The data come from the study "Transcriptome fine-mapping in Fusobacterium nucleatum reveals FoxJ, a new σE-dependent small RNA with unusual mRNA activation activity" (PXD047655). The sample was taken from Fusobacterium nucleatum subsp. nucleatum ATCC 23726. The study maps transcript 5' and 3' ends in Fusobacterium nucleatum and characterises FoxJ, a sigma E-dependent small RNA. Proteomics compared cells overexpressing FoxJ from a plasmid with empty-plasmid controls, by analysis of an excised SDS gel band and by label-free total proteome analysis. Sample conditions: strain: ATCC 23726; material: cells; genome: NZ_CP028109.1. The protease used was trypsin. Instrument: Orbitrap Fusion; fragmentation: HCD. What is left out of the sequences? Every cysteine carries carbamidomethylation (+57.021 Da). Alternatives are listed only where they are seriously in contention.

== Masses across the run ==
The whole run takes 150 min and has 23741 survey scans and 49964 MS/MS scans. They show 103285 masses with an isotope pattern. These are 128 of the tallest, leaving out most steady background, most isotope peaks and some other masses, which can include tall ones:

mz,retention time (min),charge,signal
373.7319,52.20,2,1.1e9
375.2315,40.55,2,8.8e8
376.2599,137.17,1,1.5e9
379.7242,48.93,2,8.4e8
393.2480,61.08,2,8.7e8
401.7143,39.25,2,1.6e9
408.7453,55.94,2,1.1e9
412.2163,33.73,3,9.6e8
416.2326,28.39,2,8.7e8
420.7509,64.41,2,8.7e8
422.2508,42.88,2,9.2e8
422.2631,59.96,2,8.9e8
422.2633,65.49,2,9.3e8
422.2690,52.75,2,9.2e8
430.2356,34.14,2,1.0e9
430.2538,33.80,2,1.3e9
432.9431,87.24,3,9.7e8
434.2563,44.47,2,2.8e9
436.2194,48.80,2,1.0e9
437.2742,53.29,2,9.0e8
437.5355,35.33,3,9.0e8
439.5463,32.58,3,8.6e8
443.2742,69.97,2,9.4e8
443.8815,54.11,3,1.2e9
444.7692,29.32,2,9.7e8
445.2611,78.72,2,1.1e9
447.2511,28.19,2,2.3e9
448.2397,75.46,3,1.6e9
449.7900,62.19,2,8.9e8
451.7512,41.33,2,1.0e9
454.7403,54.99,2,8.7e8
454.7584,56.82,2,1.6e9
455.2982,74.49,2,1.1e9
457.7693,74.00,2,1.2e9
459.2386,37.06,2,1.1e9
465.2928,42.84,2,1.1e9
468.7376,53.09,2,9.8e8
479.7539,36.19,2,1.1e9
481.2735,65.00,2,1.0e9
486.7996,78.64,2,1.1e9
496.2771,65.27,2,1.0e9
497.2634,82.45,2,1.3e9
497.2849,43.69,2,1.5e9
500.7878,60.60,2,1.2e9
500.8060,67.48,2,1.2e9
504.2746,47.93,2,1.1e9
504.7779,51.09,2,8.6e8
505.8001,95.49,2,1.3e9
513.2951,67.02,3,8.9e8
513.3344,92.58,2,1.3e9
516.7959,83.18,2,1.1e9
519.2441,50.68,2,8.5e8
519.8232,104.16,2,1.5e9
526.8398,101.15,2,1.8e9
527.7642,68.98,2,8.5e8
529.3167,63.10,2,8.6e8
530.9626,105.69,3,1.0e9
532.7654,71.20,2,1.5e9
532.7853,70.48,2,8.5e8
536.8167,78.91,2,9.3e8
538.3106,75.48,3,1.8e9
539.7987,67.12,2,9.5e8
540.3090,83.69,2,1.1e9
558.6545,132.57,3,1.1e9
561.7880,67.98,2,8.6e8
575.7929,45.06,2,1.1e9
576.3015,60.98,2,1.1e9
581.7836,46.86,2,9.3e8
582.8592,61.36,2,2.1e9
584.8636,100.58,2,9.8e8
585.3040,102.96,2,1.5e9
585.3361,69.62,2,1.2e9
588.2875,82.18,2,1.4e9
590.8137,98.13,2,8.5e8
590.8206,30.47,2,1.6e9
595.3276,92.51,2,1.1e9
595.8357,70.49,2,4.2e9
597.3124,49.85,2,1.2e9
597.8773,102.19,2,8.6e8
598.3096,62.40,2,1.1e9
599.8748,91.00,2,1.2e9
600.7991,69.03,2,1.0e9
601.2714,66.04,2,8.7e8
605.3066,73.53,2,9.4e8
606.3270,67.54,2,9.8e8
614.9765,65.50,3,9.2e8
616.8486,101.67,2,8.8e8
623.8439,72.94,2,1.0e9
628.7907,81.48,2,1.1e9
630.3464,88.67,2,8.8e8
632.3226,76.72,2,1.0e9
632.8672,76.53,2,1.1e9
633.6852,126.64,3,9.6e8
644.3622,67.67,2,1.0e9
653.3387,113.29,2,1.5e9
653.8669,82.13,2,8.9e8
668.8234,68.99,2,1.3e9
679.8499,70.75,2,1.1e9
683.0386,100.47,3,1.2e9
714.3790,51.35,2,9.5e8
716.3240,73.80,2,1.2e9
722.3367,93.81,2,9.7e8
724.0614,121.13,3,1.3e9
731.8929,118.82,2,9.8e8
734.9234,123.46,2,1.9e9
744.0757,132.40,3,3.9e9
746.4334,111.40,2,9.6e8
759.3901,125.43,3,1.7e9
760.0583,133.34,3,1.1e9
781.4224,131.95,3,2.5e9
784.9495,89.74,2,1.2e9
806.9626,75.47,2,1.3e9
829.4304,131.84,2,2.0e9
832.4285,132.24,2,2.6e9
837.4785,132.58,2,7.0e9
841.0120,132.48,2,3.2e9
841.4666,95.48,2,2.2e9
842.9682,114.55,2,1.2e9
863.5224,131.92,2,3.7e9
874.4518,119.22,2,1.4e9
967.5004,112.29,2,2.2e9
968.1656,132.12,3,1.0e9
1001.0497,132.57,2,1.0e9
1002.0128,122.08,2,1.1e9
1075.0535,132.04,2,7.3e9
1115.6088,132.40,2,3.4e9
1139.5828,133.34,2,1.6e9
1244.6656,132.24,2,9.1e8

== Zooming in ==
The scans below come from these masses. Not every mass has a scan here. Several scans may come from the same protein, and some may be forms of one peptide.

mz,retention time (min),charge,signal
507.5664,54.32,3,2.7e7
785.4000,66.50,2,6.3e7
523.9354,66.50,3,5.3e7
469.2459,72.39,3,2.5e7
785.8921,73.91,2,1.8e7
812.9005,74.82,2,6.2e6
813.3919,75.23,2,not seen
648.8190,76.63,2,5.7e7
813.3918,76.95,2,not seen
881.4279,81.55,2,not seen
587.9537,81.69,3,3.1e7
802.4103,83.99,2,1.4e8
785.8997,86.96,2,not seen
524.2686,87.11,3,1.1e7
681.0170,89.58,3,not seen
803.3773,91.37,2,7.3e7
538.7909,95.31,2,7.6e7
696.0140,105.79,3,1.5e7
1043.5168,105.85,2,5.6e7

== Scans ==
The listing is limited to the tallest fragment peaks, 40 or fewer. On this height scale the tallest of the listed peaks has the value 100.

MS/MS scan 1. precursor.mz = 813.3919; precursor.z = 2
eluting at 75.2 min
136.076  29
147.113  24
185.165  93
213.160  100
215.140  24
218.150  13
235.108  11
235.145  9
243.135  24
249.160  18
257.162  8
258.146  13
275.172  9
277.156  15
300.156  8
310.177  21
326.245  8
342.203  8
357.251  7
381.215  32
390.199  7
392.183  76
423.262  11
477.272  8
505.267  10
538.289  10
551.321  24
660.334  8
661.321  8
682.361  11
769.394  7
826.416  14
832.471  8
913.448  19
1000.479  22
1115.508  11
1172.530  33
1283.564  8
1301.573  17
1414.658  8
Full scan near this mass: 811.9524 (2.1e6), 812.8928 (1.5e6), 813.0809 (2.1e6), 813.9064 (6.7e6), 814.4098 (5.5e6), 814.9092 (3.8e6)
Labelled peaks: 147.113 is y1 | 258.146 is y2-NH3 | 235.108 is a2 | 275.172 is y2 | 660.334 is y6 | 257.162 is y2-H2O | 390.199 is y3
Peptide: DFKDDVFVNGVN(+0.98)QK, 70% or DFKDDVFVN(+0.98)GVNQK, 10%
The doubt is over which residue is modified.

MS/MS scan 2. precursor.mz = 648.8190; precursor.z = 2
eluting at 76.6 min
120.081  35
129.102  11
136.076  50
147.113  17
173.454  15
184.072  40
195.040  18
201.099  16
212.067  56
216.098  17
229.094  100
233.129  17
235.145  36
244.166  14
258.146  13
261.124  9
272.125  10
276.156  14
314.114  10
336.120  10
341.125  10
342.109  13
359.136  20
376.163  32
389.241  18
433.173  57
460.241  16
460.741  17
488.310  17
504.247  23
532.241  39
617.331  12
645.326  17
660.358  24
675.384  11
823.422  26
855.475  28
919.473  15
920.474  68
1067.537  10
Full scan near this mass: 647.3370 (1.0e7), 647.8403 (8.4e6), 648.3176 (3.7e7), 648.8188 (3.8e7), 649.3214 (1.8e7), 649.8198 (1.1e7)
Labelled peaks: 229.094 is b2 | 920.474 is y8 | 433.173 is int(PYGD) | 212.067 is b2-NH3 | 136.076 is immonium Y | 532.241 is int(PYGDV) | 120.081 is immonium F | 376.163 is b3 | 823.422 is y7 | 660.358 is y6 | 359.136 is b3-NH3 | 389.241 is y3 | 460.741 is y8^2+ | 147.113 is y1 | 233.129 is int(PY-CO) | 488.310 is y4 | 645.326 is int(PYGDVI) | 201.099 is a2 | 276.156 is y2 | 258.146 is y2-H2O | 129.102 is y1-H2O | 1067.537 is y9 | 336.120 is int(YGD) | 272.125 is int(GDV) | 261.124 is int(PY)
Peptide: NNFPYGDVIEK with an M+1 precursor, 90%

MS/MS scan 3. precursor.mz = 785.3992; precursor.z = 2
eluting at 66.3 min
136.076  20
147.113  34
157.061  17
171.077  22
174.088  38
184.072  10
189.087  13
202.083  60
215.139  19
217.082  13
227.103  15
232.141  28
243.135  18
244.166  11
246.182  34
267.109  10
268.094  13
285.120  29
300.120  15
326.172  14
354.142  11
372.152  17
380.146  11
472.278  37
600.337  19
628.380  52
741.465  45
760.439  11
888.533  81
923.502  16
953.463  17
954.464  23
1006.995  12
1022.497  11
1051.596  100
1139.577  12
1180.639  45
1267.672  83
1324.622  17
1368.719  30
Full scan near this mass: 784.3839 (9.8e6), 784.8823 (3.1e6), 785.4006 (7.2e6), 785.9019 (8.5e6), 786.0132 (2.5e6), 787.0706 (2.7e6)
Labelled peaks: 1051.596 is y8 | 1267.672 is y10 | 888.533 is y7 | 202.083 is b2 | 628.380 is y5 | 741.465 is y6 | 1180.639 is y9 | 174.088 is a2 | 472.278 is y4 | 147.113 is y1 | 246.182 is y2 | 1368.719 is y11 | 285.120 is b3-H2O | 171.077 is int(ST-H2O) | 136.076 is immonium Y | 1324.622 is b11 | 372.152 is b4-H2O | 227.103 is int(PE) | 326.172 is int(PEV) | 189.087 is int(ST) | 217.082 is int(SE) | 380.146 is int(SEY) | 184.072 is b2-H2O
Peptide: NSTSEYFIRPEVK, 50% or NSTSEYFLRPEVK, 50%
The I/L forms fit the peaks equally well.

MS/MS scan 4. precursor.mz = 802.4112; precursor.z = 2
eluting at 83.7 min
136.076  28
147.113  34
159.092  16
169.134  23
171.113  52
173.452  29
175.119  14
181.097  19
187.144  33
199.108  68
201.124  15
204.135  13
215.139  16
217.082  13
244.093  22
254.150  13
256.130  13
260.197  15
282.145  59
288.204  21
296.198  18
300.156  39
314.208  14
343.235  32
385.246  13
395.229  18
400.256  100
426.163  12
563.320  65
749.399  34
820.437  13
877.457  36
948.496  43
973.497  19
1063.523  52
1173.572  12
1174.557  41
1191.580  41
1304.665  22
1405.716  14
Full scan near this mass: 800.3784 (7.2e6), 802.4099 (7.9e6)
Labelled peaks: 400.256 is y4 | 199.108 is b2 | 563.320 is y5 | 282.145 is b3-H2O | 1063.523 is y10 | 171.113 is a2 | 948.496 is y9 | 1174.557 is y11-NH3 | 1191.580 is y11 | 300.156 is b3 | 877.457 is y8 | 147.113 is y1 | 749.399 is y6 | 187.144 is int(TI-CO) | 343.235 is y3 | 136.076 is immonium Y | 244.093 is int(QD) | 1304.665 is y12 | 181.097 is b2-H2O | 395.229 is b4-H2O | 215.139 is int(TI) | 159.092 is immonium W | 1405.716 is y13 | 820.437 is y7 | 254.150 is int(GPV) | 1173.572 is y11-H2O
Peptide: TPTIQDAGAWYGPVK, 99%

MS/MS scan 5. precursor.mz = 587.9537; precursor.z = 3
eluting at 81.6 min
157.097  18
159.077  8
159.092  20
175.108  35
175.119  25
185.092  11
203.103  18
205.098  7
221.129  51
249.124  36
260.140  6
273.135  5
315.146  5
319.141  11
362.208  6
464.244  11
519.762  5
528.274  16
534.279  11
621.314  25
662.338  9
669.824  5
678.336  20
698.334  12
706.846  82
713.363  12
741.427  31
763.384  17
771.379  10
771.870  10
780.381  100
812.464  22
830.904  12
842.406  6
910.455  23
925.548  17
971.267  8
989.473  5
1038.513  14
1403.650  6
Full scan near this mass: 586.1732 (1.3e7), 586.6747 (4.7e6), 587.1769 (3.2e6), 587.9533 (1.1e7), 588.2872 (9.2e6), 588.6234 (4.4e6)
Labelled peaks: 780.381 is y12^2+ | 706.846 is y11^2+ | 175.108 is a2 | 621.314 is y9^2+ | 175.119 is y1 | 910.455 is y7-NH3 | 159.092 is immonium W | 678.336 is y10^2+ | 203.103 is b2 | 763.384 is y6-NH3 | 528.274 is y8^2+ | 1038.513 is y8-NH3 | 830.904 is y13^2+ | 698.334 is y11-NH3^2+ | 534.279 is y4-NH3 | 319.141 is int(FGN) | 185.092 is b2-H2O | 464.244 is y7^2+ | 771.870 is y12-NH3^2+ | 771.379 is y12-H2O^2+ | 662.338 is y5-NH3 | 205.098 is int(FG) | 519.762 is y8-NH3^2+ | 315.146 is int(WQ) | 669.824 is y10-NH3^2+
Peptide: TTFGNWQFTQGYRR, 99%
Likely co-fragmented peptide: TFIAPVQELR (2+), giving 249.124 is b2 | 362.208 is b3 | 741.427 is y6 | 812.464 is y7 | 925.548 is y8

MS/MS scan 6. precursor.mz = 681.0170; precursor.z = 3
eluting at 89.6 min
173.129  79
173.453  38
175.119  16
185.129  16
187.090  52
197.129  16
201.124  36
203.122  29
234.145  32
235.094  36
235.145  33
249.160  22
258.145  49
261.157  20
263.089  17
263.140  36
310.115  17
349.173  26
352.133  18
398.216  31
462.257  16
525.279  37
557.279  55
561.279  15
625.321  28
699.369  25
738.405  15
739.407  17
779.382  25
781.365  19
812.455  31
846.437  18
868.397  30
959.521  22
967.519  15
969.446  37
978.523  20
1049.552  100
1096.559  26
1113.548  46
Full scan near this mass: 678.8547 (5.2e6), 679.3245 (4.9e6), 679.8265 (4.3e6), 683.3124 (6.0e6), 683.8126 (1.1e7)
Labelled peaks: 969.446 is y8 | 398.216 is y3 | 812.455 is b7 | 868.397 is y7 | 699.369 is b6 | 959.521 is b8 | 261.157 is y2 | 781.365 is y6 | 561.279 is y4
Peptide: INDKIDIFLTSGYYHNK, 99%

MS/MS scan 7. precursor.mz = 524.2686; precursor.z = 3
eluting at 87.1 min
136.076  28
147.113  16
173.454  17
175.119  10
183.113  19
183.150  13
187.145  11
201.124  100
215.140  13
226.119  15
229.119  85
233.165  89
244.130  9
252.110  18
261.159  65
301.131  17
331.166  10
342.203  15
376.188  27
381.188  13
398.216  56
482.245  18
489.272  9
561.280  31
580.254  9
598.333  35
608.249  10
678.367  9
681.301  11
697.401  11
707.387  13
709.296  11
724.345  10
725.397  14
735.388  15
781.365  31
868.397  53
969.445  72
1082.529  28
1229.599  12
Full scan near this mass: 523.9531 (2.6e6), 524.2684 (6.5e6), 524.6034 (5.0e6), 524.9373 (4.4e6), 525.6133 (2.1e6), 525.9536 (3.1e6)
Against scan 6, this peptide measures about 470.25 Da lighter. The peaks in common include scan 6's y2, y3, y4, y6, y7 and y8. Moved by the same mass: that scan's b6 to 229.119 (b2 here), b7 to 342.203 (b3 here), b8 to 489.272 (b4 here).
Labelled peaks: 201.124 is a2 | 229.119 is b2 | 969.445 is y8 | 261.159 is y2 | 398.216 is y3 | 868.397 is y7 | 781.365 is y6 | 561.280 is y4 | 136.076 is immonium Y | 1082.529 is y9 | 376.188 is int(DIF) | 252.110 is int(HN) | 301.131 is int(YH) | 147.113 is y1 | 342.203 is b3 | 215.140 is int(LT) | 381.188 is y3-NH3 | 1229.599 is y10 | 187.145 is int(LT-CO) | 724.345 is y5 | 244.130 is y2-NH3 | 489.272 is b4
Peptide: IDIFLTSGYYHNK, 99%

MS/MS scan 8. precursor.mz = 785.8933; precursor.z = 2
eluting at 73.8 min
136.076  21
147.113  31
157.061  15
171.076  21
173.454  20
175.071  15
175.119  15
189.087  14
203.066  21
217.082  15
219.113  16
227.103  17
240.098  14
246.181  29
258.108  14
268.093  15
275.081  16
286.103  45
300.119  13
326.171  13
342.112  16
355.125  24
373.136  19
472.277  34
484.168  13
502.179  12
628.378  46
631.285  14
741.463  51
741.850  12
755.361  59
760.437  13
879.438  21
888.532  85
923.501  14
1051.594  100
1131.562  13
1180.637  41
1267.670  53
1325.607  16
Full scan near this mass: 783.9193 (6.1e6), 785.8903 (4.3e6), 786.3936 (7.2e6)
Labelled peaks: 1051.594 is y8 | 888.532 is y7 | 1267.670 is y10 | 741.463 is y6 | 628.378 is y5 | 286.103 is b3-H2O | 1180.637 is y9 | 472.277 is y4 | 147.113 is y1 | 246.181 is y2 | 203.066 is b2 | 171.076 is int(ST-H2O) | 136.076 is immonium Y | 373.136 is b4-H2O | 227.103 is int(PE) | 1325.607 is b11 | 217.082 is int(SE) | 175.071 is a2 | 189.087 is int(ST) | 326.171 is int(PEV) | 502.179 is b5-H2O
Peptide: N(+0.98)STSEYFIRPEVK, 70% or N(+0.98)STSEYFLRPEVK, 25%
The I/L forms fit the peaks equally well.

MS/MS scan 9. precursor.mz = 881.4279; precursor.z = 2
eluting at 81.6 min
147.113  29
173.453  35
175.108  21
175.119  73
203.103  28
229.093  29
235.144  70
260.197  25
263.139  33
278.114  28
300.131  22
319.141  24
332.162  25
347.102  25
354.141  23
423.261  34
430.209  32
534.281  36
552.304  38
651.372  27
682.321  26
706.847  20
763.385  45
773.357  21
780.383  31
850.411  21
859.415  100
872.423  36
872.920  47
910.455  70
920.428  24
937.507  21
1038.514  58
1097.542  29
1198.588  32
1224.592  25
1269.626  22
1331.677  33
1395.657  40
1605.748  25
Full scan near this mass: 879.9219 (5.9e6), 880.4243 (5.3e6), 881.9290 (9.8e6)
Same neutral mass as scan 5, at another charge and at about the same time. The peaks in common include that scan's b2, y1, y11^2+ and y12^2+.
Labelled peaks: 175.119 is y1 | 910.455 is y7-NH3 | 1038.514 is y8-NH3 | 872.920 is precursor-NH3^2+ | 763.385 is y6-NH3 | 1395.657 is y11-NH3 | 534.281 is y4-NH3 | 872.423 is precursor-H2O^2+ | 780.383 is y12^2+ | 203.103 is b2 | 1224.592 is y9-NH3 | 332.162 is b3-H2O | 319.141 is int(FGN) | 175.108 is a2 | 706.847 is y11^2+
Peptide: TTFGNWQFTQGYRR, 60%

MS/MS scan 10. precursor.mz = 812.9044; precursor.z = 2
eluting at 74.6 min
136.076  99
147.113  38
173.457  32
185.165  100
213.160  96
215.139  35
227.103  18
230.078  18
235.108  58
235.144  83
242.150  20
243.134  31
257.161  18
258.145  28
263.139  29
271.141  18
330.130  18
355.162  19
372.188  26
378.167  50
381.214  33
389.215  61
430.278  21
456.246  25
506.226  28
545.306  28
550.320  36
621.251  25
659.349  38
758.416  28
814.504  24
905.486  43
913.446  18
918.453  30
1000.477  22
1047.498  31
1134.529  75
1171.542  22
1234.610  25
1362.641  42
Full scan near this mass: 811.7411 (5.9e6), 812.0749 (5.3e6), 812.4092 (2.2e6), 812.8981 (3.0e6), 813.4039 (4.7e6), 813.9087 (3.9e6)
Labelled peaks: 389.215 is y3 | 235.108 is a2 | 905.486 is y8 | 147.113 is y1 | 659.349 is y6 | 758.416 is y7 | 506.226 is b4 | 258.145 is y2-NH3 | 545.306 is y5 | 372.188 is y3-NH3 | 621.251 is b5 | 1234.610 is y11 | 257.161 is y2-H2O | 330.130 is int(DDV) | 271.141 is int(VNG)
Peptide: DFKDDVFVNGVNQK, 99%
Likely co-fragmented peptide: IVIEGNSSGSMGIYAK (2+), giving 213.160 is b2 | 381.214 is y3 | 913.446 is y9 | 1000.477 is y10 | 1171.542 is y12

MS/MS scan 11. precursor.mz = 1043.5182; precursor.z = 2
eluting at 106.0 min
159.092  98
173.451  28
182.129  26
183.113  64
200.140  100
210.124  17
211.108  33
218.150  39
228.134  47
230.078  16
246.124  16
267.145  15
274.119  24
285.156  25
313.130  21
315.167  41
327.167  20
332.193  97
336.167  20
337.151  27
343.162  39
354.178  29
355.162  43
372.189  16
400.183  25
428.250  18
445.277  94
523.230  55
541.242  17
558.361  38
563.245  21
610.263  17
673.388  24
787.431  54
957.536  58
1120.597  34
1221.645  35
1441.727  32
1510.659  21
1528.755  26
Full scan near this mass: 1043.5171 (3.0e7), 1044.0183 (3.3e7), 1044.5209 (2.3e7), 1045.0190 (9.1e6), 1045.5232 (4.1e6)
Labelled peaks: 200.140 is a2 | 159.092 is immonium W | 332.193 is y3 | 445.277 is y4 | 957.536 is y9 | 787.431 is y7 | 228.134 is b2 | 355.162 is b4-NH3 | 315.167 is y3-NH3 | 343.162 is int(IND) | 218.150 is y2 | 558.361 is y5 | 1221.645 is y11 | 1120.597 is y10 | 211.108 is b2-NH3 | 1441.727 is y13 | 354.178 is b4-H2O | 1528.755 is y14 | 285.156 is b3 | 400.183 is int(GIND) | 673.388 is y6 | 274.119 is int(SW) | 1510.659 is b14-H2O | 428.250 is y4-NH3 | 541.242 is b5-NH3 | 210.124 is b2-H2O | 372.189 is b4 | 246.124 is int(SW-CO) | 230.078 is int(ND) | 267.145 is b3-H2O
Peptide: QVGSWSGYTYGINDIINAK, 99%

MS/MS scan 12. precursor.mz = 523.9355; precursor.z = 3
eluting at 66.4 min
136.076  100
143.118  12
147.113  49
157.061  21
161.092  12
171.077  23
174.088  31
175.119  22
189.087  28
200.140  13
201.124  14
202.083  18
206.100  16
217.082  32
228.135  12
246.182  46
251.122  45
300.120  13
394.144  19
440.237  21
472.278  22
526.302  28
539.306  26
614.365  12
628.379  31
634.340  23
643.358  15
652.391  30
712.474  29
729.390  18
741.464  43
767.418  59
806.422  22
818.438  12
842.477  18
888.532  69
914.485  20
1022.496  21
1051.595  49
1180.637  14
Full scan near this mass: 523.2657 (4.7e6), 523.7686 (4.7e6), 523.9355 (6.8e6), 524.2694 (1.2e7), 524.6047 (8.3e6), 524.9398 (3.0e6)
Labelled peaks: 136.076 is immonium Y | 888.532 is y7 | 1051.595 is y8 | 147.113 is y1 | 246.182 is y2 | 741.464 is y6 | 217.082 is int(SE) | 174.088 is a2 | 628.379 is y5 | 189.087 is int(ST) | 526.302 is y8^2+ | 171.077 is int(ST-H2O) | 634.340 is y10^2+ | 472.278 is y4 | 202.083 is b2 | 1180.637 is y9 | 161.092 is int(ST-CO)
Peptide: NSTSEYFIRPEVK, 50% or NSTSEYFLRPEVK, 50%
The I/L forms fit the peaks equally well.

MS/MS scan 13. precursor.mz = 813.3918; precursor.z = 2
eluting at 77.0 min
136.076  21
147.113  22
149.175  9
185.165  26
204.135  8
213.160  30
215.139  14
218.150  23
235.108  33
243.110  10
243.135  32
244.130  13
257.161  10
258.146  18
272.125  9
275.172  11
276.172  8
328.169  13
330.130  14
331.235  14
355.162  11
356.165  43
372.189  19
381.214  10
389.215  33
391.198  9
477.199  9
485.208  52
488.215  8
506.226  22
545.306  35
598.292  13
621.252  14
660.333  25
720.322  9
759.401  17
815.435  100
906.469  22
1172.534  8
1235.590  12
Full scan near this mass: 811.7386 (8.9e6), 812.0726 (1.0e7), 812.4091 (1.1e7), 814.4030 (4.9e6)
Against scan 10, the neutral mass is about 0.97 Da heavier. Shared peaks include that scan's b4, b5, y1, y3 and y5. Shifted by that mass: that scan's y6 to 660.333, y7 to 759.401, y8 to 906.469, y11 to 1235.590.
Labelled peaks: 545.306 is y5 | 389.215 is y3 | 235.108 is a2 | 660.333 is y6 | 906.469 is y8 | 147.113 is y1 | 506.226 is b4 | 372.189 is y3-NH3 | 258.146 is y2-NH3 | 759.401 is y7 | 330.130 is int(DDV) | 621.252 is b5 | 1235.590 is y11 | 275.172 is y2 | 257.161 is y2-H2O | 720.322 is b6 | 272.125 is int(VN(+0.98)G) | 477.199 is int(DDVF) | 391.198 is b3 | 488.215 is b4-H2O
Peptide: DFKDDVFVN(+0.98)GVNQK, 99%

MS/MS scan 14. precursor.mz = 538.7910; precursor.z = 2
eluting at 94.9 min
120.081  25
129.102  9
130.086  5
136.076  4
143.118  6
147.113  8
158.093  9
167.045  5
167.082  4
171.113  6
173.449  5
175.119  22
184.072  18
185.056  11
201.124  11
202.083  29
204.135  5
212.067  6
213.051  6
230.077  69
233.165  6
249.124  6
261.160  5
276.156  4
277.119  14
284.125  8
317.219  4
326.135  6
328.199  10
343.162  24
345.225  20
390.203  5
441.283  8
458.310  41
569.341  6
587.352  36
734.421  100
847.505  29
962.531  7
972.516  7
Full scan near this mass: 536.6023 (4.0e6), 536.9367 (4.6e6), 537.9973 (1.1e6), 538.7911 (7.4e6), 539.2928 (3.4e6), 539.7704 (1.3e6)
Labelled peaks: 734.421 is y6 | 230.077 is b2 | 458.310 is y4 | 587.352 is y5 | 202.083 is a2 | 847.505 is y7 | 120.081 is immonium F | 343.162 is b3 | 175.119 is y1 | 345.225 is y3 | 277.119 is int(FE) | 328.199 is y3-NH3 | 158.093 is y1-NH3 | 441.283 is y4-NH3 | 962.531 is y8 | 213.051 is b2-NH3 | 171.113 is int(IG) | 143.118 is int(IG-CO) | 326.135 is b3-NH3 | 212.067 is b2-H2O | 569.341 is y5-H2O | 233.165 is int(IF-CO) | 249.124 is int(FE-CO) | 390.203 is int(IFE) | 261.160 is int(IF)
Peptide: NDIFEIGLR, 99%

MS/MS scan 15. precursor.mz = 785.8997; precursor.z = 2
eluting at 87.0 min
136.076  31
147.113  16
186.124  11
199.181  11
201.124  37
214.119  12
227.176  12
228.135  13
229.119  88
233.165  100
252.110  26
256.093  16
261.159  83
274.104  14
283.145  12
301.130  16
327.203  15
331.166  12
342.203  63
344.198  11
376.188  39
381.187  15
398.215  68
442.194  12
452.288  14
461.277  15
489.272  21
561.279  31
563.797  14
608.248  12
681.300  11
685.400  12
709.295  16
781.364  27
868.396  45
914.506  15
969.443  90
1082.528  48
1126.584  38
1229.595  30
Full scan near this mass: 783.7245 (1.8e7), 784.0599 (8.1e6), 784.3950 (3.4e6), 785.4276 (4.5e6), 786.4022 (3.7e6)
The same neutral mass as scan 7, in a different charge state and at about the same time. The peaks in common include scan 7's y2, y3, y4, y6, y7, y8, y9 and y10.
Labelled peaks: 969.443 is y8 | 229.119 is b2 | 261.159 is y2 | 398.215 is y3 | 342.203 is b3 | 1082.528 is y9 | 868.396 is y7 | 376.188 is int(DIF) | 201.124 is a2 | 136.076 is immonium Y | 561.279 is y4 | 1229.595 is y10 | 781.364 is y6 | 252.110 is int(HN) | 489.272 is b4 | 301.130 is int(YH) | 147.113 is y1 | 381.187 is y3-NH3 | 461.277 is a4
Peptide: IDIFLTSGYYHNK, 99%

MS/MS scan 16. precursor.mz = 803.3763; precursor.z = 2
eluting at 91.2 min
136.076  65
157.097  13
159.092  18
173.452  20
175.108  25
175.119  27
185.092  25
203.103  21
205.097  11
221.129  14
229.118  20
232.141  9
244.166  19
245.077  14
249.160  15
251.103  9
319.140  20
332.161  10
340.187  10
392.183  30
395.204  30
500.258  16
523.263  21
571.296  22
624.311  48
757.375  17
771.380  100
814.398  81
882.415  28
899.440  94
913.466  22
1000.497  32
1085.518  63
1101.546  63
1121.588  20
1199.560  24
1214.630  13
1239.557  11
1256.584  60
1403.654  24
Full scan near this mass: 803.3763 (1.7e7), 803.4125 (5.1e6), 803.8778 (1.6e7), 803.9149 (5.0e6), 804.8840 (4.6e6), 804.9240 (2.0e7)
Labelled peaks: 771.380 is y6 | 899.440 is y7 | 136.076 is immonium Y | 1085.518 is y8 | 1256.584 is y10 | 624.311 is y5 | 395.204 is y3 | 882.415 is y7-NH3 | 175.119 is y1 | 185.092 is b2-H2O | 175.108 is a2 | 1199.560 is y9 | 1403.654 is y11 | 203.103 is b2 | 523.263 is y4 | 319.140 is int(FGN) | 159.092 is immonium W | 1239.557 is y10-NH3 | 205.097 is int(FG) | 332.161 is b3-H2O
Peptide: TTFGNWQFTQGYR, 99%

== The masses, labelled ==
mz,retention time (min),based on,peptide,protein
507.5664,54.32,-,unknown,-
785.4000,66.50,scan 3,NSTSEYFIRPEVK (I or L uncertain),TonB-dependent receptor plug domain protein (D5RA78)
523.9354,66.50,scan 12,NSTSEYFIRPEVK (I or L uncertain),TonB-dependent receptor plug domain protein (D5RA78)
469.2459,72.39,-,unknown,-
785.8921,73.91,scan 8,N(+0.98)STSEYFIRPEVK (I or L uncertain),TonB-dependent receptor plug domain protein (D5RA78)
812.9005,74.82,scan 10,DFKDDVFVNGVNQK,TonB-dependent receptor plug domain protein (D5RA78)
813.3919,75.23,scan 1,DFKDDVFVNGVN(+0.98)QK (uncertain),"TonB-dependent receptor plug domain protein (D5RA78), if the peptide is right"
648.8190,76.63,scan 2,NNFPYGDVIEK with an M+1 precursor,argS
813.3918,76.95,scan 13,DFKDDVFVN(+0.98)GVNQK,TonB-dependent receptor plug domain protein (D5RA78)
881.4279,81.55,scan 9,TTFGNWQFTQGYRR (uncertain),"TonB-dependent receptor plug domain protein (D5RA78), if the peptide is right"
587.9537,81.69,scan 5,TTFGNWQFTQGYRR,TonB-dependent receptor plug domain protein (D5RA78)
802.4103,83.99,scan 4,TPTIQDAGAWYGPVK,TonB-dependent receptor plug domain protein (D5RA78)
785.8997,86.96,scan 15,IDIFLTSGYYHNK,TonB-dependent receptor plug domain protein (D5RA78)
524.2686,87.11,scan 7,IDIFLTSGYYHNK,TonB-dependent receptor plug domain protein (D5RA78)
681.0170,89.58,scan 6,INDKIDIFLTSGYYHNK,TonB-dependent receptor plug domain protein (D5RA78)
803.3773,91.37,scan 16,TTFGNWQFTQGYR,TonB-dependent receptor plug domain protein (D5RA78)
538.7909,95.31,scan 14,NDIFEIGLR,TonB-dependent receptor plug domain protein (D5RA78)
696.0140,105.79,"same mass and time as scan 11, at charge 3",QVGSWSGYTYGINDIINAK,TonB-dependent receptor plug domain protein (D5RA78)
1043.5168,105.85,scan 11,QVGSWSGYTYGINDIINAK,TonB-dependent receptor plug domain protein (D5RA78)

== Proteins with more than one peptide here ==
- Scans 3, 4, 5, 6, 7, 8, 10, 11, 12, 13, 14, 15 and 16: 9 peptides of TonB-dependent receptor plug domain protein (HMPREF0397_0113, D5RA78). These scans cover residues 260-278, 283-299, 305-317, 338-351, 368-381, 440-454 and 458-466 of its 657 residues. Scans 1 and 9 may belong here too.